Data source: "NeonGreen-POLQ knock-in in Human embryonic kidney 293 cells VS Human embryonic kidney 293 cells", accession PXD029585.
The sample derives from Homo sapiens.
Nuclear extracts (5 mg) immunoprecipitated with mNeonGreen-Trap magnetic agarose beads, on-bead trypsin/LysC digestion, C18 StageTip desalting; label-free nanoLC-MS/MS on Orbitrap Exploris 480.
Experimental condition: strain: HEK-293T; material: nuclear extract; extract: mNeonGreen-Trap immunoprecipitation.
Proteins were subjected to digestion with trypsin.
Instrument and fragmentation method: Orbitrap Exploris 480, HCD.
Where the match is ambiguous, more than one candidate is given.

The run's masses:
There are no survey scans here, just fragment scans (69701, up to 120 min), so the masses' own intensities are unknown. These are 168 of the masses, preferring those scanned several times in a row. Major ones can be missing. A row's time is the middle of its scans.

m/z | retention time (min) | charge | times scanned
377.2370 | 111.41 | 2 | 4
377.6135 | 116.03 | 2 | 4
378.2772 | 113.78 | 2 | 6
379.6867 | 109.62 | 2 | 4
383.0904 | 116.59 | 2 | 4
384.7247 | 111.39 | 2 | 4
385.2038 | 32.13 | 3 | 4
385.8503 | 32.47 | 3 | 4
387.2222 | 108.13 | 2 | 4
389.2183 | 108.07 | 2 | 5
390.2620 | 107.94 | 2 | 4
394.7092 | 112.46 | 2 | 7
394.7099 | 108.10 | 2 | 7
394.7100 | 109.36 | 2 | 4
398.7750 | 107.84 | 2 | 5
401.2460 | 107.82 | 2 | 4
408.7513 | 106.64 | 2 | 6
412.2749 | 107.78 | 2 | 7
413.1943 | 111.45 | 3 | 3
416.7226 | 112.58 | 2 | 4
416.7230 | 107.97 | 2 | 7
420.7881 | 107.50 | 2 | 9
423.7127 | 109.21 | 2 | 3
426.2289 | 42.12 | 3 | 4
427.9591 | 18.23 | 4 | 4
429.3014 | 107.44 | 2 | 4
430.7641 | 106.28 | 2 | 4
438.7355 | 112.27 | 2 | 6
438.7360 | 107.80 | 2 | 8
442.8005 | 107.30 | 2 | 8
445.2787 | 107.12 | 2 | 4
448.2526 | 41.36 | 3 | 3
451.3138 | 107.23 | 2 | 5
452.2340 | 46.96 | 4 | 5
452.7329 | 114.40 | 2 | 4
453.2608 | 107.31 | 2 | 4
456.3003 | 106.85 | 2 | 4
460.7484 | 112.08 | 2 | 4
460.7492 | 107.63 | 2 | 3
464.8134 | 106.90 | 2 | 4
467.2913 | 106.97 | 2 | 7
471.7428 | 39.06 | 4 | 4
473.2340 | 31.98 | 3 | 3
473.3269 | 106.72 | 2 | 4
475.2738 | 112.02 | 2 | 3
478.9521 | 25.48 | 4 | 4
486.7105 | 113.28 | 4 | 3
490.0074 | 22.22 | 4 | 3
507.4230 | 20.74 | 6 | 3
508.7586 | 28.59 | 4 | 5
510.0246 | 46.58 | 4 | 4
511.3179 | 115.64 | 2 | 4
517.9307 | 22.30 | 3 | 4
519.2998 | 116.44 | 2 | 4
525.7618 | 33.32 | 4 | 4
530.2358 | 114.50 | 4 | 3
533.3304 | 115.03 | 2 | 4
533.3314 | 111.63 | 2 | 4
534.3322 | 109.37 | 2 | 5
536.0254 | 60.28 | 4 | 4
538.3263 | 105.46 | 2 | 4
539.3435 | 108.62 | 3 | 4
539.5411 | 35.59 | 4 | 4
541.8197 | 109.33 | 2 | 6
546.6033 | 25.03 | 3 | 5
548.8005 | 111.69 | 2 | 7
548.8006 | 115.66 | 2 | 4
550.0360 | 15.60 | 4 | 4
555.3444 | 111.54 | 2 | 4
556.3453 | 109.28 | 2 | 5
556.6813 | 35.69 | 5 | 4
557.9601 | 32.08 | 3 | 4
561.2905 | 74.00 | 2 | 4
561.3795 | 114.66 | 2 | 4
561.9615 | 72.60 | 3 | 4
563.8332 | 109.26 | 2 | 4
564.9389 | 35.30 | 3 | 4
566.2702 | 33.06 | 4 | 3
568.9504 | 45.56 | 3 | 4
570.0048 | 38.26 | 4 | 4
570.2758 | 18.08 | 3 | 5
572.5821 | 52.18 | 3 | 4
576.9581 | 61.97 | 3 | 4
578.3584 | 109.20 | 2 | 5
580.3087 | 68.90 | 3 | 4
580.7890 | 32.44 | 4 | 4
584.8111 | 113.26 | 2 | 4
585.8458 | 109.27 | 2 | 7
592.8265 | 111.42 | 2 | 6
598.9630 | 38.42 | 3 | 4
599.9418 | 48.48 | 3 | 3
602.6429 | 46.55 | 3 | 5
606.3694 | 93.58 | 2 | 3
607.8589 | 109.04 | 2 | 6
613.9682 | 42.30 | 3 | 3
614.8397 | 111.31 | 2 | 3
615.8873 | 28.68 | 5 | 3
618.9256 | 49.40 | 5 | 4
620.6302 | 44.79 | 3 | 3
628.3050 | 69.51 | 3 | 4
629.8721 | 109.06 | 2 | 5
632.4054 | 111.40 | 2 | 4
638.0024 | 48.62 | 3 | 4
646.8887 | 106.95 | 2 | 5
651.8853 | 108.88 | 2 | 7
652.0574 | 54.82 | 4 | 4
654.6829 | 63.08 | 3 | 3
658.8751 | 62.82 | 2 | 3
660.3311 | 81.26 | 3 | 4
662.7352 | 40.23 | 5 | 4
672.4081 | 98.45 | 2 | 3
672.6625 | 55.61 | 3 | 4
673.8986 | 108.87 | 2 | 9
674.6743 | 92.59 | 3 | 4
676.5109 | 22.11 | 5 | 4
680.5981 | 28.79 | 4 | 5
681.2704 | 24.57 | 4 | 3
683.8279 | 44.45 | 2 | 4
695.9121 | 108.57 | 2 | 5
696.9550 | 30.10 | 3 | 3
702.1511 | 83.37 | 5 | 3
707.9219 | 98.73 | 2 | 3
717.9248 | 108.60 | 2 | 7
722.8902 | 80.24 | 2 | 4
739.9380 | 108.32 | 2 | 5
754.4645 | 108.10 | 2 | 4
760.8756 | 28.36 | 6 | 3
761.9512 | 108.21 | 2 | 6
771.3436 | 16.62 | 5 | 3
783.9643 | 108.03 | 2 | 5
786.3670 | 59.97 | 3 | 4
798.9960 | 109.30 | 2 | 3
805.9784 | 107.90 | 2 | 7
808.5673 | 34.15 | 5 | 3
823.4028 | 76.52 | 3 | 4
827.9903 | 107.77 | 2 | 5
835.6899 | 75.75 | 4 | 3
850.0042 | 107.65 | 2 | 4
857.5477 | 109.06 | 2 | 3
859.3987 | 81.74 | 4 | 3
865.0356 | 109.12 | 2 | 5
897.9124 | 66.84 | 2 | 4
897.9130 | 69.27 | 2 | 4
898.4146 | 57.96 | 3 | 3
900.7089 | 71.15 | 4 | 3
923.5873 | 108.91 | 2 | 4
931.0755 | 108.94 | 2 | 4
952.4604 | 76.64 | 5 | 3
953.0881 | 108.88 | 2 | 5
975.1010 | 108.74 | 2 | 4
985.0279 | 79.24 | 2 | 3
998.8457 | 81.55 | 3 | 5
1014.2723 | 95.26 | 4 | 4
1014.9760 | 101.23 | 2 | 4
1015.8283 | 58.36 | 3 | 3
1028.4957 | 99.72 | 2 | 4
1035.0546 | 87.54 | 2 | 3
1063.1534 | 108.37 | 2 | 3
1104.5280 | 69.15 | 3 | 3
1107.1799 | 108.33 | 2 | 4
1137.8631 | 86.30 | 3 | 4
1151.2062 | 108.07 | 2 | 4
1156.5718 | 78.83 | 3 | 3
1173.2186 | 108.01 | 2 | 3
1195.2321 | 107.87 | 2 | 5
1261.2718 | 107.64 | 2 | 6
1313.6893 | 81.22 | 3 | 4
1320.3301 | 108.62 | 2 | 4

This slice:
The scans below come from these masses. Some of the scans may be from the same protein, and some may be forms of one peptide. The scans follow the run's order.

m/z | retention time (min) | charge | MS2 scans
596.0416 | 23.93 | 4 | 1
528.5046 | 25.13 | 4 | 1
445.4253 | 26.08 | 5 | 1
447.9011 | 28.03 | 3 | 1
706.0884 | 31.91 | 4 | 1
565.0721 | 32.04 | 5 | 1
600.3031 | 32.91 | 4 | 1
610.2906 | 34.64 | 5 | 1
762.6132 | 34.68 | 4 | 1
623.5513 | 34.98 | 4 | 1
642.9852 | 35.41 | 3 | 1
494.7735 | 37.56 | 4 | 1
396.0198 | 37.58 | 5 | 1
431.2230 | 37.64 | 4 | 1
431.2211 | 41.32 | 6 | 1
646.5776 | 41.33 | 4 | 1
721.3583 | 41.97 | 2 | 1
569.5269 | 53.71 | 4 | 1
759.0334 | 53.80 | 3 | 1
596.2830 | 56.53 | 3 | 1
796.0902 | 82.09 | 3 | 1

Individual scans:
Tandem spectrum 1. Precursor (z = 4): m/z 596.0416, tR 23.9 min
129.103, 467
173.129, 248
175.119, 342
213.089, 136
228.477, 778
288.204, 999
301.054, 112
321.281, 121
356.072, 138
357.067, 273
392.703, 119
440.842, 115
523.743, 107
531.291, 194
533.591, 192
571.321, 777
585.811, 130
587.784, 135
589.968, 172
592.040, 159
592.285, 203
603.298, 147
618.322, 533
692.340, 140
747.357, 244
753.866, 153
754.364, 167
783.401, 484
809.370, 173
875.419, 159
What each peak is:
* 175.12 = y1 +R
* 288.20 = y2 +L
* 531.29 = y4 +QD
* 618.32 = y5 +S
* 747.36 = y6 +E
* 875.42 = y7 +Q
* 692.34 = y11++
* 533.59 = y13+++ +SQ
* 571.32 = b5
* 783.40 = b7 +PD
* 753.87 = b13++
* 173.13 = a2
* 213.09 = int. DP
* 754.36 = b13++ isotope
Rank 1: TVRVDPDSQNHEKQESQDLR - fairly high
Protein: a variant or close relative of Nucleolar and spindle-associated protein 1 (NUSAP1, Q9BXS6)

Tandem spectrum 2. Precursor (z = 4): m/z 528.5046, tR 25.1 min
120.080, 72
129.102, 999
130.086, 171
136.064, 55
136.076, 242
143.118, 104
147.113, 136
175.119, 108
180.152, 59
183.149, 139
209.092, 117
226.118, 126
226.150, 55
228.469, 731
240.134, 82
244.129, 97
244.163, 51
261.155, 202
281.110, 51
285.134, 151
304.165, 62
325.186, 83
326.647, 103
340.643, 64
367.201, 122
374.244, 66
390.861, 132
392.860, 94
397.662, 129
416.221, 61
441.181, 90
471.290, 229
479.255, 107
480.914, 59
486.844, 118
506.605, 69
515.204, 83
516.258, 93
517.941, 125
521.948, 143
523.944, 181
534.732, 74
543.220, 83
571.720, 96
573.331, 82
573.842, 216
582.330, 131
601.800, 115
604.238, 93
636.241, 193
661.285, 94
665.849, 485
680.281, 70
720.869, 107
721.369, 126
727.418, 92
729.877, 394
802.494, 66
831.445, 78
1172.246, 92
What each peak is:
* 147.11 = y1 +K
* 261.16 = y2 +N
* 374.24 = y3 +I
* 471.29 = y4 +P
* 285.13 = b2 +HF
* 543.22 = b4 +EE
* 680.28 = b5 +H
* 340.64 = b5++
* 397.66 = b6++ +N
* 441.18 = b7++ +S
* 571.72 = b9++ +M[+15.9949]N
* 636.24 = b10++ +E
* 129.10 = y1-H2O
* 130.09 = y1-NH3
* 244.13 = y2-NH3
* 582.33 = y5-NH3
* 325.19 = int. PIN
* 120.08 = imm(F)
Rank 1: HFEEHNSM[+15.9949]NELKQPINK - high
Protein: a variant or close relative of Nucleolar and spindle-associated protein 1 (NUSAP1, Q9BXS6)

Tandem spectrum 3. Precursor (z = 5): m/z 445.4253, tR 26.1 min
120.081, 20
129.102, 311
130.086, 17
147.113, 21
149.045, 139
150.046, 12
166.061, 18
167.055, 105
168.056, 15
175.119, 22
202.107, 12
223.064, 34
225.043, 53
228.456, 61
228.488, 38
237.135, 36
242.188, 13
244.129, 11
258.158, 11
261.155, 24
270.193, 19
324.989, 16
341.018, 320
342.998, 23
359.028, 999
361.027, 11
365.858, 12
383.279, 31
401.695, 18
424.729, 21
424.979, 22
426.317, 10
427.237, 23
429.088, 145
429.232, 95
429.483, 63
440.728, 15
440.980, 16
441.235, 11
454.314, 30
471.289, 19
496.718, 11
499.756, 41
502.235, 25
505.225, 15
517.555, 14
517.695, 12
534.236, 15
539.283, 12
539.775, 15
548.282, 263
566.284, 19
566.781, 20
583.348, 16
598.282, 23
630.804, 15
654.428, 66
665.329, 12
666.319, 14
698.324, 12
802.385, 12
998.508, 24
Against scan 2, this peptide measures about 112.10 Da heavier. Shared peaks include scan 2's y1, y2 and y4.
What each peak is:
* 147.11 = y1 +K
* 261.16 = y2 +N
* 471.29 = y4 +PI
* 505.23 = b8++
* 129.10 = y1-H2O
* 130.09 = y1-NH3
* 244.13 = y2-NH3
* 496.72 = b8-NH3++
* 120.08 = imm(F)
Rank 1: KHFEEHNSMNELKQPINK - low
Protein: a variant or close relative of Nucleolar and spindle-associated protein 1 (NUSAP1, Q9BXS6), if the peptide is right

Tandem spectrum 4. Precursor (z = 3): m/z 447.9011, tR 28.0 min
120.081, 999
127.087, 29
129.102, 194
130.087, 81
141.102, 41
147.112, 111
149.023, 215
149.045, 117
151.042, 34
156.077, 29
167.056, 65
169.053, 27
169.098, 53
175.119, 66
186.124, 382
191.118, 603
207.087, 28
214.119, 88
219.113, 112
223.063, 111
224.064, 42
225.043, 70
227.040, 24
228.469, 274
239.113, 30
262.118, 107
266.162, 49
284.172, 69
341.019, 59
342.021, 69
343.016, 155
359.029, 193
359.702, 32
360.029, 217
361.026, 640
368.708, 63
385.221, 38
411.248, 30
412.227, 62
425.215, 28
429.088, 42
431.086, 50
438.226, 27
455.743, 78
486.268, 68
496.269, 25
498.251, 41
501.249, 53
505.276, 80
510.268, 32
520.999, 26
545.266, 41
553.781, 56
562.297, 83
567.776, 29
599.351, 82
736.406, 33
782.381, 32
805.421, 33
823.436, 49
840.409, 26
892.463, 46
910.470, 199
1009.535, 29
What each peak is:
* 147.11 = y1 +K
* 284.17 = y2 +H
* 385.22 = y3 +T
* 486.27 = y4 +T
* 599.35 = y5 +L
* 736.41 = y6 +H
* 368.71 = y6++
* 823.44 = y7 +S
* 412.23 = y7++
* 910.47 = y8 +S
* 455.74 = y8++
* 1009.54 = y9 +V
* 505.28 = y9++
* 562.30 = y10++ +N
* 219.11 = b2 +AF
* 129.10 = y1-H2O
* 130.09 = y1-NH3
* 266.16 = y2-H2O
* 359.70 = y6-H2O++
* 805.42 = y7-H2O
* 892.46 = y8-H2O
* 496.27 = y9-H2O++
* 553.78 = y10-NH3++
* 501.25 = b5-H2O
* 191.12 = a2
* 186.12 = int. NV-CO
* 214.12 = int. NV
* 239.11 = int. TH
* 262.12 = int. FN
* 425.22 = int. SSHL
* 120.08 = imm(F)
Rank 1: AFNVSSHLTTHK - high
Protein: Zinc finger protein 714 (ZNF714, Q96N38)

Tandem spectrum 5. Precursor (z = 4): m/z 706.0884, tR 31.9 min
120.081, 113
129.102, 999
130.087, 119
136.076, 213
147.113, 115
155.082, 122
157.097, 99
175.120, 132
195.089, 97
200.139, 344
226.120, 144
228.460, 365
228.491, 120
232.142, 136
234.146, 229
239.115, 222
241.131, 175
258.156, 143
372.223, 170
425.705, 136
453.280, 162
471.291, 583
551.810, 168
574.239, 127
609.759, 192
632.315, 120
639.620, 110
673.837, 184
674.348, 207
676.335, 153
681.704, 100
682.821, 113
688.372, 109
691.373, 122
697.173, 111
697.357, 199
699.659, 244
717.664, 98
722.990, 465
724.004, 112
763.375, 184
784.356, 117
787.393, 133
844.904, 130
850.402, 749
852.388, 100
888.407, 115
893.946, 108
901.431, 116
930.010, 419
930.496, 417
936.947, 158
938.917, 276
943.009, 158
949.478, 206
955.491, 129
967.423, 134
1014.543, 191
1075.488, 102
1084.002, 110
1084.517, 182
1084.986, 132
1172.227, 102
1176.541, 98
What each peak is:
* 147.11 = y1 +K
* 234.15 = y2 +S
* 676.34 = y6
* 226.12 = y6+++
* 763.38 = y7 +S
* 850.40 = y8 +S
* 425.71 = y8++
* 949.48 = y9 +V
* 1084.00 = y20++
* 722.99 = y20+++
* 784.36 = y22+++ +PS
* 372.22 = b4
* 471.29 = b5 +V
* 901.43 = b17++
* 936.95 = b18++ +A
* 129.10 = y1-H2O
* 130.09 = y1-NH3
* 1075.49 = y20-NH3++
* 155.08 = b2-H2O
* 453.28 = b5-H2O
Rank 1: ATAKVPSPPDEHQEAENAVSSGNRDSK - fairly high
Protein: Nucleolar and spindle-associated protein 1 (NUSAP1, Q9BXS6)

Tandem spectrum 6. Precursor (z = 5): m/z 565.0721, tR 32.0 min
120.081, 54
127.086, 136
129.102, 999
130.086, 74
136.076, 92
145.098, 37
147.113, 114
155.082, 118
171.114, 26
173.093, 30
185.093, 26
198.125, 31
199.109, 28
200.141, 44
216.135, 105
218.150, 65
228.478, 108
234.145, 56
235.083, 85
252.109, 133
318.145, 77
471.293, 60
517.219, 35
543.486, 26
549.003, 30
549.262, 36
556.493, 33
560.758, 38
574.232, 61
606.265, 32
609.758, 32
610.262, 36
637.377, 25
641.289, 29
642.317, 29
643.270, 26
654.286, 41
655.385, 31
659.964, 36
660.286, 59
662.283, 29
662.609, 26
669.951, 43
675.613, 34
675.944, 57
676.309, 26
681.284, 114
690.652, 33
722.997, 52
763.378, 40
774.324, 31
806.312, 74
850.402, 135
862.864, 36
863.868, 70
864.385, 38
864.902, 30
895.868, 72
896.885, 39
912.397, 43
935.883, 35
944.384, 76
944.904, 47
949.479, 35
The same neutral mass as scan 5, in a different charge state and at about the same time. Recurring here: scan 5's b5, y1, y2, y7, y8, y9 and y20+++.
What each peak is:
* 147.11 = y1 +K
* 234.15 = y2 +S
* 763.38 = y7
* 850.40 = y8 +S
* 949.48 = y9 +V
* 864.90 = y16++
* 690.65 = y19+++ +PDE
* 723.00 = y20+++ +P
* 173.09 = b2 +AT
* 471.29 = b5 +AKV
* 655.39 = b7 +PS
* 129.10 = y1-H2O
* 130.09 = y1-NH3
* 155.08 = b2-H2O
* 637.38 = b7-H2O
* 145.10 = a2
* 216.14 = a3
Rank 1: ATAKVPSPPDEHQEAENAVSSGNRDSK - fairly high
Protein: Nucleolar and spindle-associated protein 1 (NUSAP1, Q9BXS6)

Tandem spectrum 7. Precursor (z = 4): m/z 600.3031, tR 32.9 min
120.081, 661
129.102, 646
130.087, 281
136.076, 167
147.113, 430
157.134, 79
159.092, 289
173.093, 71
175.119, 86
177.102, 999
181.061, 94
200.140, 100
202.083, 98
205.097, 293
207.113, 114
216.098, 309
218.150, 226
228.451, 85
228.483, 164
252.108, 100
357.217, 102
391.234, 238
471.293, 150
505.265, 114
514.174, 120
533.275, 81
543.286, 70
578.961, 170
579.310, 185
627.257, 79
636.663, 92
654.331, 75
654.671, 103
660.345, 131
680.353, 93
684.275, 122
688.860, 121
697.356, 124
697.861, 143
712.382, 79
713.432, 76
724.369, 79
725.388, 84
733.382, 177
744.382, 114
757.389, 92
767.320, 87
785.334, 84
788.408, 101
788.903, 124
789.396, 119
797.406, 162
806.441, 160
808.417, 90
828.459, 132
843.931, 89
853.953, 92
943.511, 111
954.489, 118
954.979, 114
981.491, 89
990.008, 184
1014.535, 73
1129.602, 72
What each peak is:
* 147.11 = y1 +K
* 391.23 = y3 +PF
* 806.44 = y7
* 1129.60 = y10 +SVH
* 697.86 = y12++ +HQ
* 733.38 = y13++ +A
* 797.41 = y14++ +Q
* 853.95 = y15++ +L
* 954.49 = y17++ +SN
* 636.66 = y17+++
* 990.01 = y18++ +A
* 660.35 = y18+++
* 205.10 = b2 +GF
* 129.10 = y1-H2O
* 130.09 = y1-NH3
* 688.86 = y12-H2O++
* 788.41 = y14-H2O++
* 788.90 = y14-NH3++
* 981.49 = y18-NH3++
* 177.10 = a2
* 202.08 = int. SN
* 216.10 = int. SQ
* 120.08 = imm(F)
Rank 1: GFSQASNLQAHQSVHTGEKPFK - high
Protein: Zinc finger protein 235 (ZNF235, Q14590)
Probably co-isolated: HNM[+15.9949]DIGTWDNKGPVAK/3 at m/z 600.29, with y2 218.15, b2 252.11, y5 471.29, b4 514.17, b5 627.26, b6 684.28, y7 713.43, y8 828.46, y9 1014.54

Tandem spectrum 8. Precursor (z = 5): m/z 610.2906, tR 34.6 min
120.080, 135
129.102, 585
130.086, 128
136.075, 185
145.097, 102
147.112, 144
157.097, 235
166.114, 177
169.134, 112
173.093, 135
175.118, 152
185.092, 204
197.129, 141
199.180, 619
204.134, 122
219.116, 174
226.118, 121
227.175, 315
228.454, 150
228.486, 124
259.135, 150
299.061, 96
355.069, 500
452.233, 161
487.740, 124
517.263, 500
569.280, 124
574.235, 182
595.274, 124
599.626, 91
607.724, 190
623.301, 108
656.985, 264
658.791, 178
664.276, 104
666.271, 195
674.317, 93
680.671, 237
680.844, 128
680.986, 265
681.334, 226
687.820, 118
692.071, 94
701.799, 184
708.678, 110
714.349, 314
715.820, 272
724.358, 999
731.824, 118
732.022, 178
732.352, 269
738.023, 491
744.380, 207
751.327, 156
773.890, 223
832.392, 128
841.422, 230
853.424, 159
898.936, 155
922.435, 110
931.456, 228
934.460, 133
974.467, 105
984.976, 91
What each peak is:
* 147.11 = y1 +K
* 204.13 = y2 +G
* 517.26 = y5 +PSE
* 259.14 = y5++
* 680.84 = y13++
* 724.36 = y14++ +S
* 773.89 = y15++ +V
* 197.13 = b2 +VP
* 658.79 = b12++
* 715.82 = b13++ +N
* 751.33 = b14++ +A
* 129.10 = y1-H2O
* 130.09 = y1-NH3
* 922.44 = y18-NH3++
* 169.13 = a2
Rank 1: VPSPPDEHQEAENAVSSGNRDSKVPSEGK - fairly high
Protein: Nucleolar and spindle-associated protein 1 (NUSAP1, Q9BXS6)

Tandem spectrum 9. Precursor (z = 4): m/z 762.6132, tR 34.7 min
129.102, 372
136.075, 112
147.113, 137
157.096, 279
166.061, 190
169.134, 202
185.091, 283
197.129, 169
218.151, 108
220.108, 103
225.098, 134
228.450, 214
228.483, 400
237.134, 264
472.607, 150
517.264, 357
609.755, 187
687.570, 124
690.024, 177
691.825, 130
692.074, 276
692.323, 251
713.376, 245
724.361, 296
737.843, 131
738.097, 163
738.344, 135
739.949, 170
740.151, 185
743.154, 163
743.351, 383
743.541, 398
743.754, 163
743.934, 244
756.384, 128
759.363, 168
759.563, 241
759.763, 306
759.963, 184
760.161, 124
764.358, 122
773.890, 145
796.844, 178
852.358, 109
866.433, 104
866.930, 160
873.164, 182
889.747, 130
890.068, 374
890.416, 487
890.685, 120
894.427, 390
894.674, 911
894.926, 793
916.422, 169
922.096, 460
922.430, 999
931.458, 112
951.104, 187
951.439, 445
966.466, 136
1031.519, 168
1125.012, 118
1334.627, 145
Same neutral mass as scan 8, at another charge and at about the same time. Shared peaks include that scan's b2, y1, y5, y14++ and y15++.
What each peak is:
* 147.11 = y1 +K
* 517.26 = y5
* 724.36 = y14++
* 773.89 = y15++ +V
* 866.43 = y17++ +NA
* 966.47 = y19++ +AE
* 889.75 = y25+++
* 922.10 = y26+++ +P
* 691.83 = y26++++
* 951.10 = y27+++ +S
* 737.84 = y28++++ +P
* 197.13 = b2 +VP
* 916.42 = b18++
* 129.10 = y1-H2O
* 922.43 = y18-NH3++
* 169.13 = a2
* 692.07 = y26++++ isotope
* 692.32 = y26++++ 2nd isotope
* 738.10 = y28++++ isotope
* 738.34 = y28++++ 2nd isotope
* 866.93 = y17++ isotope
* 951.44 = y27+++ isotope
Rank 1: VPSPPDEHQEAENAVSSGNRDSKVPSEGK - fairly high
Protein: Nucleolar and spindle-associated protein 1 (NUSAP1, Q9BXS6)

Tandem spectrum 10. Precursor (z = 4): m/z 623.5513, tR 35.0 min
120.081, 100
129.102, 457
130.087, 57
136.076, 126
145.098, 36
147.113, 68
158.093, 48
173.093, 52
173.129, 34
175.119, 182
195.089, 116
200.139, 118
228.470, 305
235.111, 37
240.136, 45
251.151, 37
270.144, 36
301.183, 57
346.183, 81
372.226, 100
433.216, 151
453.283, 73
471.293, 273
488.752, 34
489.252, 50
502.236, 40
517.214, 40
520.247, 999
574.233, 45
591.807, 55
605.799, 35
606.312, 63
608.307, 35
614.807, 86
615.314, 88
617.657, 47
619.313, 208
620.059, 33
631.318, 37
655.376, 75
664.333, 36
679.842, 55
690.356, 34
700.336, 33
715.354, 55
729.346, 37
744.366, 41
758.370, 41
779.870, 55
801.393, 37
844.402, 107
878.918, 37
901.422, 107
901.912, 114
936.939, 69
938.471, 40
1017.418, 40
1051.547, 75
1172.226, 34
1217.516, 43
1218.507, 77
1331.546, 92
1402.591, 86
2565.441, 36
Relative to scan 6, this peptide measures about 330.15 Da lighter. Shared peaks include scan 6's b2, b5 and b7. Moved by the same mass: scan 6's y8 to 520.25 (y5 here).
What each peak is:
* 175.12 = y1 +R
* 346.18 = y3 +GN
* 433.22 = y4 +S
* 520.25 = y5 +S
* 619.31 = y6 +V
* 690.36 = y7 +A
* 173.09 = b2 +AT
* 372.23 = b4 +AK
* 471.29 = b5 +V
* 655.38 = b7 +PS
* 679.84 = b13++
* 744.37 = b14++ +E
* 779.87 = b15++ +A
* 844.40 = b16++ +E
* 901.42 = b17++ +N
* 936.94 = b18++ +A
* 158.09 = y1-NH3
* 502.24 = y5-H2O
* 453.28 = b5-H2O
* 145.10 = a2
* 200.14 = int. AK
Rank 1: ATAKVPSPPDEHQEAENAVSSGNR - high
Protein: Nucleolar and spindle-associated protein 1 (NUSAP1, Q9BXS6)

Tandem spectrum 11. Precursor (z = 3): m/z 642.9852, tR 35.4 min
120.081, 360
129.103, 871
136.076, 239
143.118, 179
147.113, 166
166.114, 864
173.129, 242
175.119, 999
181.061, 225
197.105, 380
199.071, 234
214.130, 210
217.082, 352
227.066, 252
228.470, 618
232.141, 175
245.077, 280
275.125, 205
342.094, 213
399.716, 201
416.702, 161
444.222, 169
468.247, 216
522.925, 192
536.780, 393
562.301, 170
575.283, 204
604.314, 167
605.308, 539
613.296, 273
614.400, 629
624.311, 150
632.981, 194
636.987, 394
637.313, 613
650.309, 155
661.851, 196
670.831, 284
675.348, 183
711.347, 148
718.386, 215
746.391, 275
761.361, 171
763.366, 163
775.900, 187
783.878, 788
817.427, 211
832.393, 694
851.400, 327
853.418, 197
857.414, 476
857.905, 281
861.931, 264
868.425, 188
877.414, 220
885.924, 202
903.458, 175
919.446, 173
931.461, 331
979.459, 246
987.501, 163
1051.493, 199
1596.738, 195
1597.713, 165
What each peak is:
* 175.12 = y1 +R
* 166.11 = y2++ +R
* 868.43 = y7
* 670.83 = y12++
* 783.88 = y14++ +PE
* 522.93 = y14+++
* 857.41 = y15++ +F
* 214.13 = b2 +GR
* 761.36 = b7
* 832.39 = b8 +A
* 416.70 = b8++
* 931.46 = b9 +V
* 1596.74 = b15
* 851.40 = y7-NH3
* 979.46 = y8-NH3
* 575.28 = y10-NH3++
* 197.11 = b2-NH3
* 636.99 = parent-H2O+++
* 637.31 = parent-NH3+++
* 199.07 = int. ES-H2O
* 217.08 = int. ES
* 120.08 = imm(F)
Rank 1: GRFPESSAVQSSSFERR - high
Protein: SAFB-like transcription modulator (SLTM, Q9NWH9)

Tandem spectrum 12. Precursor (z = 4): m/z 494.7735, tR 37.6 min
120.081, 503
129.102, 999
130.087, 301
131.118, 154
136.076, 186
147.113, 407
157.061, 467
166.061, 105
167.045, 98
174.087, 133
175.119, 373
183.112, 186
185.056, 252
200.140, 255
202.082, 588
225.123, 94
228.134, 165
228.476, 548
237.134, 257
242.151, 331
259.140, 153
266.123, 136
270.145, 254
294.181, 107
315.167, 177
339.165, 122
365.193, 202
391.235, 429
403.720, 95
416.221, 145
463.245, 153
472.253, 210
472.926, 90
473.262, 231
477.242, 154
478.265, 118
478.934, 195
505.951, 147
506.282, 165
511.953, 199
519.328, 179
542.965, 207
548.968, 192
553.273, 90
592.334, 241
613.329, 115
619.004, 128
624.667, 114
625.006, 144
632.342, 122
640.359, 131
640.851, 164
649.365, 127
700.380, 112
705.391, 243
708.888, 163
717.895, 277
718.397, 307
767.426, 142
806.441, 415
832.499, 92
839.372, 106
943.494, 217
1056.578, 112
What each peak is:
* 147.11 = y1 +K
* 294.18 = y2 +F
* 391.24 = y3 +P
* 519.33 = y4 +K
* 705.39 = y6 +GE
* 806.44 = y7 +T
* 403.72 = y7++
* 943.49 = y8 +H
* 472.25 = y8++
* 1056.58 = y9 +I
* 649.37 = y11++ +QI
* 717.90 = y12++ +H
* 478.93 = y12+++
* 767.43 = y13++ +V
* 511.95 = y13+++
* 592.33 = y15+++ +LQ
* 202.08 = b2 +SN
* 315.17 = b3 +L
* 129.10 = y1-H2O
* 130.09 = y1-NH3
* 463.25 = y8-H2O++
* 640.36 = y11-H2O++
* 640.85 = y11-NH3++
* 708.89 = y12-H2O++
* 185.06 = b2-NH3
* 174.09 = a2
* 200.14 = int. NL-CO
* 228.13 = int. NL
* 237.13 = int. VH
* 242.15 = int. LQ
* 266.12 = int. HQ
* 365.19 = int. QVH
* 120.08 = imm(F)
* 718.40 = y12++ isotope
Rank 1: SNLQVHQIIHTGEKPFK - high
Protein: Zinc finger protein 235 (ZNF235, Q14590)

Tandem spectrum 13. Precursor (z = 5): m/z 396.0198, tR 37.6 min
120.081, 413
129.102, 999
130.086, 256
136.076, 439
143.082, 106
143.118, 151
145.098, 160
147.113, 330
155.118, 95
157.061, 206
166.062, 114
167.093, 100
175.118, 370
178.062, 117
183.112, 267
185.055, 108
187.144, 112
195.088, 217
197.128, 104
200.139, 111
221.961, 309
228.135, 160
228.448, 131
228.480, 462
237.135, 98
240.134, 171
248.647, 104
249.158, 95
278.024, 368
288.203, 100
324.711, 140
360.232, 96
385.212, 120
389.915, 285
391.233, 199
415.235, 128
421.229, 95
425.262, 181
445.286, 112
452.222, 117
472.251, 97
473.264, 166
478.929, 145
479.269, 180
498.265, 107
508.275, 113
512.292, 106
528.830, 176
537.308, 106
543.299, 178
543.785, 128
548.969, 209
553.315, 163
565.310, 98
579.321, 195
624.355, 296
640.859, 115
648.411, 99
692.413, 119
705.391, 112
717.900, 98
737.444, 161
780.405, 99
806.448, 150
The same neutral mass as scan 12, in a different charge state and at about the same time. Recurring here: that scan's y1, y3, y6, y7, y8++, y12++ and y12+++.
What each peak is:
* 147.11 = y1 +K
* 391.23 = y3 +PF
* 705.39 = y6 +GEK
* 806.45 = y7 +T
* 472.25 = y8++ +H
* 717.90 = y12++
* 478.93 = y12+++
* 129.10 = y1-H2O
* 130.09 = y1-NH3
* 640.86 = y11-NH3++
* 185.06 = b2-NH3
* 120.08 = imm(F)
Rank 1: SNLQVHQIIHTGEKPFK - fairly high
Protein: Zinc finger protein 235 (ZNF235, Q14590)

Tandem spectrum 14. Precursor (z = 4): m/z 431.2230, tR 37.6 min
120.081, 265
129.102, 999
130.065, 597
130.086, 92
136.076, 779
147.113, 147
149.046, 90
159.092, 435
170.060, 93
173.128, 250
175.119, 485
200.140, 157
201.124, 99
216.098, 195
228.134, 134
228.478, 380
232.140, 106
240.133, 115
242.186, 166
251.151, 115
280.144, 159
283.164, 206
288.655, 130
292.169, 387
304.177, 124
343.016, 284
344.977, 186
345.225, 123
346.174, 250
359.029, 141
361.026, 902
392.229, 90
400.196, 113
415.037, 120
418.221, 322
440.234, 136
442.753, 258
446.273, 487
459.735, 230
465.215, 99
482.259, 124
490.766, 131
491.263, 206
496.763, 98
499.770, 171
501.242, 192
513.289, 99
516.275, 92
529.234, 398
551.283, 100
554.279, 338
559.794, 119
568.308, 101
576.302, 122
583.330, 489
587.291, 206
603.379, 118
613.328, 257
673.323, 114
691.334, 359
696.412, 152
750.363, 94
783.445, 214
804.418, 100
What each peak is:
* 175.12 = y1 +R
* 440.23 = y3 +HQ
* 554.28 = y4 +N
* 559.79 = y9++
* 304.18 = b2 +RF
* 418.22 = b3 +N
* 691.33 = b5 +WS
* 346.17 = b5++
* 804.42 = b6 +L
* 459.74 = b7++ +N
* 516.28 = b8++ +L
* 551.28 = y9-NH3++
* 673.32 = b5-H2O
* 501.24 = int. NWSL
* 120.08 = imm(F)
* 159.09 = imm(W)
Rank 1: RFNWSLNLHNHQR - high
Protein: Zinc finger protein 235 (ZNF235, Q14590)

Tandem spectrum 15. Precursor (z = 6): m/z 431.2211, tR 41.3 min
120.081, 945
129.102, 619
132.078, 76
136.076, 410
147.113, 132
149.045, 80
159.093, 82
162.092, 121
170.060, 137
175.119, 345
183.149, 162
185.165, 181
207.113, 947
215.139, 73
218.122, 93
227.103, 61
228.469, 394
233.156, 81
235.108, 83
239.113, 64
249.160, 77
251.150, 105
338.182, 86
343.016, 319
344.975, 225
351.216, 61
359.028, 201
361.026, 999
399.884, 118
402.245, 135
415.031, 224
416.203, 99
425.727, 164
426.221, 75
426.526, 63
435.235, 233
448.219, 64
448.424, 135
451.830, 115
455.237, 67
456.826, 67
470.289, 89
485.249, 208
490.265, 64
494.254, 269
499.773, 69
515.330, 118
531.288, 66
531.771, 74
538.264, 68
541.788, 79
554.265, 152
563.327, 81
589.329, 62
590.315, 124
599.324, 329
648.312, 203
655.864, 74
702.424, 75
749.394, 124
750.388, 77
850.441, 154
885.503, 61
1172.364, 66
What each peak is:
* 175.12 = y1 +R
* 338.18 = y2 +Y
* 435.24 = y3 +P
* 218.12 = y3++
* 563.33 = y4 +K
* 749.39 = y6 +GE
* 850.44 = y7 +T
* 425.73 = y7++
* 494.25 = y8++ +H
* 599.32 = y10++ +PI
* 399.88 = y10+++
* 655.86 = y11++ +L
* 235.11 = b2 +SF
* 485.25 = y8-H2O++
* 541.79 = y9-H2O++
* 590.32 = y10-H2O++
* 207.11 = a2
* 239.11 = int. HT
* 251.15 = int. HL
* 120.08 = imm(F)
* 136.08 = imm(Y)
Rank 1: SFNQSSHLYAHLPIHTGEKPYR - fairly high
Protein: Zinc finger protein 235 (ZNF235, Q14590)

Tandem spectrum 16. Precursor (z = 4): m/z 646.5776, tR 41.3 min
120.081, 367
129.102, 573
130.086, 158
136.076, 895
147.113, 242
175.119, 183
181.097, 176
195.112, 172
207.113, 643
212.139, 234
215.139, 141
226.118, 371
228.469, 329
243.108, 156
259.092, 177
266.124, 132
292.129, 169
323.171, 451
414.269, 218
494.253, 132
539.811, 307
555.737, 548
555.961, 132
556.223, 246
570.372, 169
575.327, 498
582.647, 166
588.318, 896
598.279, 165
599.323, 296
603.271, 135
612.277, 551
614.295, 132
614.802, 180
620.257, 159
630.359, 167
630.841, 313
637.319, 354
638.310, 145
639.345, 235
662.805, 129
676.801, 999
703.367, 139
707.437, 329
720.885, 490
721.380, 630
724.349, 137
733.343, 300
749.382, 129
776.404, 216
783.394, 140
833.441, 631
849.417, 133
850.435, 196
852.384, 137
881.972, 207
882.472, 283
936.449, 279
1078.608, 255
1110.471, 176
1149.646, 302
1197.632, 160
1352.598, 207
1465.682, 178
What each peak is:
* 175.12 = y1 +R
* 749.38 = y6
* 850.44 = y7 +T
* 494.25 = y8++ +H
* 1197.63 = y10 +PI
* 599.32 = y10++
* 783.39 = y20+++
* 1465.68 = b13-NH3
* 733.34 = b13-NH3++
* 207.11 = a2
* 120.08 = imm(F)
* 136.08 = imm(Y)
Rank 1: SFNQSSHLYAHLPIHTGEKPYR via the M+1 peak - medium
Protein: Zinc finger protein 235 (ZNF235, Q14590), if the peptide is right

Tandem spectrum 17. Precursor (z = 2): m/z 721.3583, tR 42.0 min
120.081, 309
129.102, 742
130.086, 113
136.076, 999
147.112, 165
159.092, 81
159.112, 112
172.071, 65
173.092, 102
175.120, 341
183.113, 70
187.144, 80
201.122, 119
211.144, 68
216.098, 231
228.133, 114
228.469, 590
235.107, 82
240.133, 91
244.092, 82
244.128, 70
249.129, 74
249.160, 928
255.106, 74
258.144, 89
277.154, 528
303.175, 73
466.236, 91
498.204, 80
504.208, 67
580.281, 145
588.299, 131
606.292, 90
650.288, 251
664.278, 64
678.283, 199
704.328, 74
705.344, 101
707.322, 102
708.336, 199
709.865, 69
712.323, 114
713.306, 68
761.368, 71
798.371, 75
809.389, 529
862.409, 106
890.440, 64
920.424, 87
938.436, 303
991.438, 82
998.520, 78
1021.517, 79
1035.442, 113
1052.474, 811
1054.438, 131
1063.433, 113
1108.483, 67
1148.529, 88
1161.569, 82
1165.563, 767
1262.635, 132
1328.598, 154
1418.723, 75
What each peak is:
* 175.12 = y1 +R
* 303.18 = y2 +Q
* 466.24 = y3 +Y
* 580.28 = y4 +N
* 708.34 = y5 +Q
* 809.39 = y6 +T
* 938.44 = y7 +E
* 1052.47 = y8 +N
* 1165.56 = y9 +L
* 1328.60 = y10 +Y
* 277.15 = b2 +IY
* 920.42 = y7-H2O
* 1035.44 = y8-NH3
* 1148.53 = y9-NH3
* 249.16 = a2
* 216.10 = int. NE-CO
* 228.13 = int. LN
* 244.09 = int. NE
* 136.08 = imm(Y)
Rank 1: IYLNETQNYQR - high
Protein: Zinc finger protein 235 (ZNF235, Q14590)

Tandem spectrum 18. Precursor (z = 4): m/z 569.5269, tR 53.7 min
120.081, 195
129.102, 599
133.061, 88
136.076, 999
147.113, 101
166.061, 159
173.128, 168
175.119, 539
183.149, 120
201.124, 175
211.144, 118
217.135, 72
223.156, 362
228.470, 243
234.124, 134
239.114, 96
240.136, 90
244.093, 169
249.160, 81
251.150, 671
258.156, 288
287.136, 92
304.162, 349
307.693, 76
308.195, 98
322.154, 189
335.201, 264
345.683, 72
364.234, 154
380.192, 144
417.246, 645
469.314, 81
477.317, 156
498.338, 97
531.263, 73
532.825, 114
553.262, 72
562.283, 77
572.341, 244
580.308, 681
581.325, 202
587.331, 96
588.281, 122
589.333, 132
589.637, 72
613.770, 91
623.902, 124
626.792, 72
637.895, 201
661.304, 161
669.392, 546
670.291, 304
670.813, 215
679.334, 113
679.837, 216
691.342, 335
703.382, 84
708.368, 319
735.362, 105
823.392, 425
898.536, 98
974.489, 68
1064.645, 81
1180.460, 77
What each peak is:
* 175.12 = y1 +R
* 304.16 = y2 +E
* 417.25 = y3 +I
* 580.31 = y4 +Y
* 708.37 = y5 +Q
* 823.39 = y6 +D
* 251.15 = b2 +LH
* 380.19 = b3 +E
* 735.36 = b6 +AHF
* 626.79 = b10++
* 287.14 = y2-NH3
* 691.34 = y5-NH3
* 345.68 = y5-H2O++
* 974.49 = b8-H2O
* 553.26 = b9-H2O++
* 661.30 = b11-H2O++
* 223.16 = a2
* 173.13 = int. SI-CO
* 201.12 = int. SI
* 244.09 = int. DQ
* 120.08 = imm(F)
* 136.08 = imm(Y)
Rank 1: LHEAHFKEMESIDQYIER - high
Protein: Nucleolar and spindle-associated protein 1 (NUSAP1, Q9BXS6)
Probably co-isolated: KQLVKPEQLPIYTAPPLQSK/4 at m/z 570.33, with y1 147.11, b4 469.31, y5 572.34, y6 669.39, b9 1064.65

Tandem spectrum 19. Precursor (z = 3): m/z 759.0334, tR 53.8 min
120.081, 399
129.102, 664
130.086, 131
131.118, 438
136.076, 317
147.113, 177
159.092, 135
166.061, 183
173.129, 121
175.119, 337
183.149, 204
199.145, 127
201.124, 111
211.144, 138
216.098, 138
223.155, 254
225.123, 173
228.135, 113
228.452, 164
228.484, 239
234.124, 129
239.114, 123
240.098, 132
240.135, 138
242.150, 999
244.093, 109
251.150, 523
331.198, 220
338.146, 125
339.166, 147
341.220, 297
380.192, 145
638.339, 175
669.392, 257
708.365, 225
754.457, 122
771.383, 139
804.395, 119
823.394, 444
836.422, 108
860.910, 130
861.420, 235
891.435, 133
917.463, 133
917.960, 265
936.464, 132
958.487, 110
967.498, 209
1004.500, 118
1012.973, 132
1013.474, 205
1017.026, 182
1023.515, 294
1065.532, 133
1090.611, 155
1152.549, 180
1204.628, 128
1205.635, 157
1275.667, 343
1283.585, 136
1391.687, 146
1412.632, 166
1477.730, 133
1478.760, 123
Same neutral mass as scan 18, at another charge and at about the same time. The peaks in common include that scan's b2, b3, y1, y5 and y6.
What each peak is:
* 175.12 = y1 +R
* 708.37 = y5
* 823.39 = y6 +D
* 936.46 = y7 +I
* 1023.52 = y8 +S
* 1152.55 = y9 +E
* 1283.59 = y10 +M
* 1412.63 = y11 +E
* 1012.97 = y16++
* 251.15 = b2 +LH
* 380.19 = b3 +E
* 223.16 = a2
* 338.15 = int. HEA
* 120.08 = imm(F)
* 136.08 = imm(Y)
* 1013.47 = y16++ isotope
Rank 1: LHEAHFKEMESIDQYIER - high
Protein: Nucleolar and spindle-associated protein 1 (NUSAP1, Q9BXS6)
Probably co-isolated: LQVVLNESNADTYAGRPLPSK/3 at m/z 758.07, with y1 147.11, b2 242.15, y3 331.20, b3 341.22, y7 754.46, y11 1204.63, y12 1275.67

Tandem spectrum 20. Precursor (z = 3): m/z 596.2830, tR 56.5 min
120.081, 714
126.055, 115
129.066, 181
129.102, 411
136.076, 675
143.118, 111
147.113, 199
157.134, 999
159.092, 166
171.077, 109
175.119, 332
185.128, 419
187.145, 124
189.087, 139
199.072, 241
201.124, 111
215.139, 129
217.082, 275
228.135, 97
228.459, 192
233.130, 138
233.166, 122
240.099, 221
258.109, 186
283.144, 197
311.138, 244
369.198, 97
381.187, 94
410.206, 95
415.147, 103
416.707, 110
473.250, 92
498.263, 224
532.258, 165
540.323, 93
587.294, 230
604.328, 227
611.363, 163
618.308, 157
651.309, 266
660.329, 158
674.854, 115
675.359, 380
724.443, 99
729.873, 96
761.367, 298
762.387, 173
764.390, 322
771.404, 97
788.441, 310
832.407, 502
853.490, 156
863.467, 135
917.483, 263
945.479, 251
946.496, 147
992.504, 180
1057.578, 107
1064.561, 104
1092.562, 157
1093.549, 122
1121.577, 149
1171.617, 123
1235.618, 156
What each peak is:
* 175.12 = y1 +R
* 369.20 = y3 +HG
* 532.26 = y4 +Y
* 660.33 = y5 +Q
* 761.37 = y6 +T
* 381.19 = y6++
* 832.41 = y7 +A
* 416.71 = y7++
* 945.48 = y8 +L
* 473.25 = y8++
* 1092.56 = y9 +F
* 217.08 = b2 +ES
* 199.07 = b2-H2O
* 415.15 = b4-H2O
* 189.09 = a2
* 410.21 = int. VYF
* 120.08 = imm(F)
* 136.08 = imm(Y)
Rank 1: ESSEVYFLATQYHGR - high
Protein: rRNA methyltransferase 2, mitochondrial (MRM2, Q9UI43)
Probably co-isolated: QAEVLAEFER/2 at m/z 596.30, with y5 651.31, y6 764.39, y7 863.47, y8 992.50

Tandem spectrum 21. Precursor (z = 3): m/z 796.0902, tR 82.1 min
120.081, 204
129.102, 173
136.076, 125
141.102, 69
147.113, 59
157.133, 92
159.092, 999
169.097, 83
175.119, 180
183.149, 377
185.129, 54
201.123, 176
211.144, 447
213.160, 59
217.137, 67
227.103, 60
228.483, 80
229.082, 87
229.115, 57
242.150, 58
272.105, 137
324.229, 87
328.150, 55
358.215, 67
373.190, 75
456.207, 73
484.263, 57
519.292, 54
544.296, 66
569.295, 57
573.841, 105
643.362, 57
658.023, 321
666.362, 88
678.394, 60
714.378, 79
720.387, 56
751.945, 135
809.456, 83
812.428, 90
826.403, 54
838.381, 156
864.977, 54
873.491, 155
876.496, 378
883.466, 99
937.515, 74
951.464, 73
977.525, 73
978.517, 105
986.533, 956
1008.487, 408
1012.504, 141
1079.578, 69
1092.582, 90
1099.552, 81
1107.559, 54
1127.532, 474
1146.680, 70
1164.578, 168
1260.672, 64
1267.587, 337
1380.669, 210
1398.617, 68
What each peak is:
* 175.12 = y1 +R
* 1146.68 = y9
* 573.84 = y9++
* 751.95 = y12++ +IKD
* 809.46 = y13++ +D
* 873.49 = y14++ +Q
* 986.53 = y16++ +PE
* 658.02 = y16+++
* 1079.58 = y17++ +W
* 229.12 = b2 +DL
* 864.98 = y14-NH3++
* 977.53 = y16-H2O++
* 1107.56 = b9-H2O
* 201.12 = a2
* 120.08 = imm(F)
* 159.09 = imm(W)
Rank 1: DLWPEQDIKDSFQQVILRR - fairly high
Protein: Zinc finger protein 714 (ZNF714, Q96N38) (or a close relative)
Probably co-isolated: GLVRQEEAEDPACIPIFWVSK/3 at m/z 796.41, with y1 147.11, y4 519.29, y5 666.36, b7 812.43, y7 876.50, b8 883.47, b9 1012.50, b10 1127.53

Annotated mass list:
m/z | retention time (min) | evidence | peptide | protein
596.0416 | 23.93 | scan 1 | TVRVDPDSQNHEKQESQDLR | a variant or close relative of NUSAP1
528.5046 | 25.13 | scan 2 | HFEEHNSM[+15.9949]NELKQPINK | a variant or close relative of NUSAP1
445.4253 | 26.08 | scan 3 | KHFEEHNSMNELKQPINK (uncertain) | a variant or close relative of NUSAP1, if the peptide is right
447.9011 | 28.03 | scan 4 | AFNVSSHLTTHK | ZNF714
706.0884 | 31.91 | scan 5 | ATAKVPSPPDEHQEAENAVSSGNRDSK | NUSAP1
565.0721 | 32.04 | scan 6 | ATAKVPSPPDEHQEAENAVSSGNRDSK | NUSAP1
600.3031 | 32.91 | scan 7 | GFSQASNLQAHQSVHTGEKPFK | ZNF235
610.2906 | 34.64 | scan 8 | VPSPPDEHQEAENAVSSGNRDSKVPSEGK | NUSAP1
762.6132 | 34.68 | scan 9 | VPSPPDEHQEAENAVSSGNRDSKVPSEGK | NUSAP1
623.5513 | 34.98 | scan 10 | ATAKVPSPPDEHQEAENAVSSGNR | NUSAP1
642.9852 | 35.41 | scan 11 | GRFPESSAVQSSSFERR | SLTM
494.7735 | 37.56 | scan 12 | SNLQVHQIIHTGEKPFK | ZNF235
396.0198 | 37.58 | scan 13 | SNLQVHQIIHTGEKPFK | ZNF235
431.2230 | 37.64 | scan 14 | RFNWSLNLHNHQR | ZNF235
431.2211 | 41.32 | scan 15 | SFNQSSHLYAHLPIHTGEKPYR | ZNF235
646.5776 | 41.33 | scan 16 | SFNQSSHLYAHLPIHTGEKPYR via the M+1 peak (uncertain) | ZNF235, if the peptide is right
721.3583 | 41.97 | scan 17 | IYLNETQNYQR | ZNF235
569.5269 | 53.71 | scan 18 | LHEAHFKEMESIDQYIER | NUSAP1
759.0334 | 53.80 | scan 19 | LHEAHFKEMESIDQYIER | NUSAP1
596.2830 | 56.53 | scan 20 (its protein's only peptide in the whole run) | ESSEVYFLATQYHGR | MRM2 (rests on one peptide)
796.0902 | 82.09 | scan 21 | DLWPEQDIKDSFQQVILRR | ZNF714 (or a close relative)

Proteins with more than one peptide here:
- Scans 1, 2, 5, 6, 8, 9, 10, 18 and 19: 6 peptides of Nucleolar and spindle-associated protein 1 (NUSAP1, Q9BXS6) or of its close relatives. Scan 3 may belong here too.
- Scans 4 and 21: 2 peptides of Zinc finger protein 714 (ZNF714, Q96N38). These scans cover residues 56-74 and 348-359 of its 554 residues. 1 of the peptides could also come from a close relative.
- Scans 7, 12, 13, 14, 15 and 17: 5 peptides of Zinc finger protein 235 (ZNF235, Q14590). These scans cover residues 186-196, 355-376, 551-563, 579-600 and 640-656 of its 738 residues. Scan 16 may belong here too.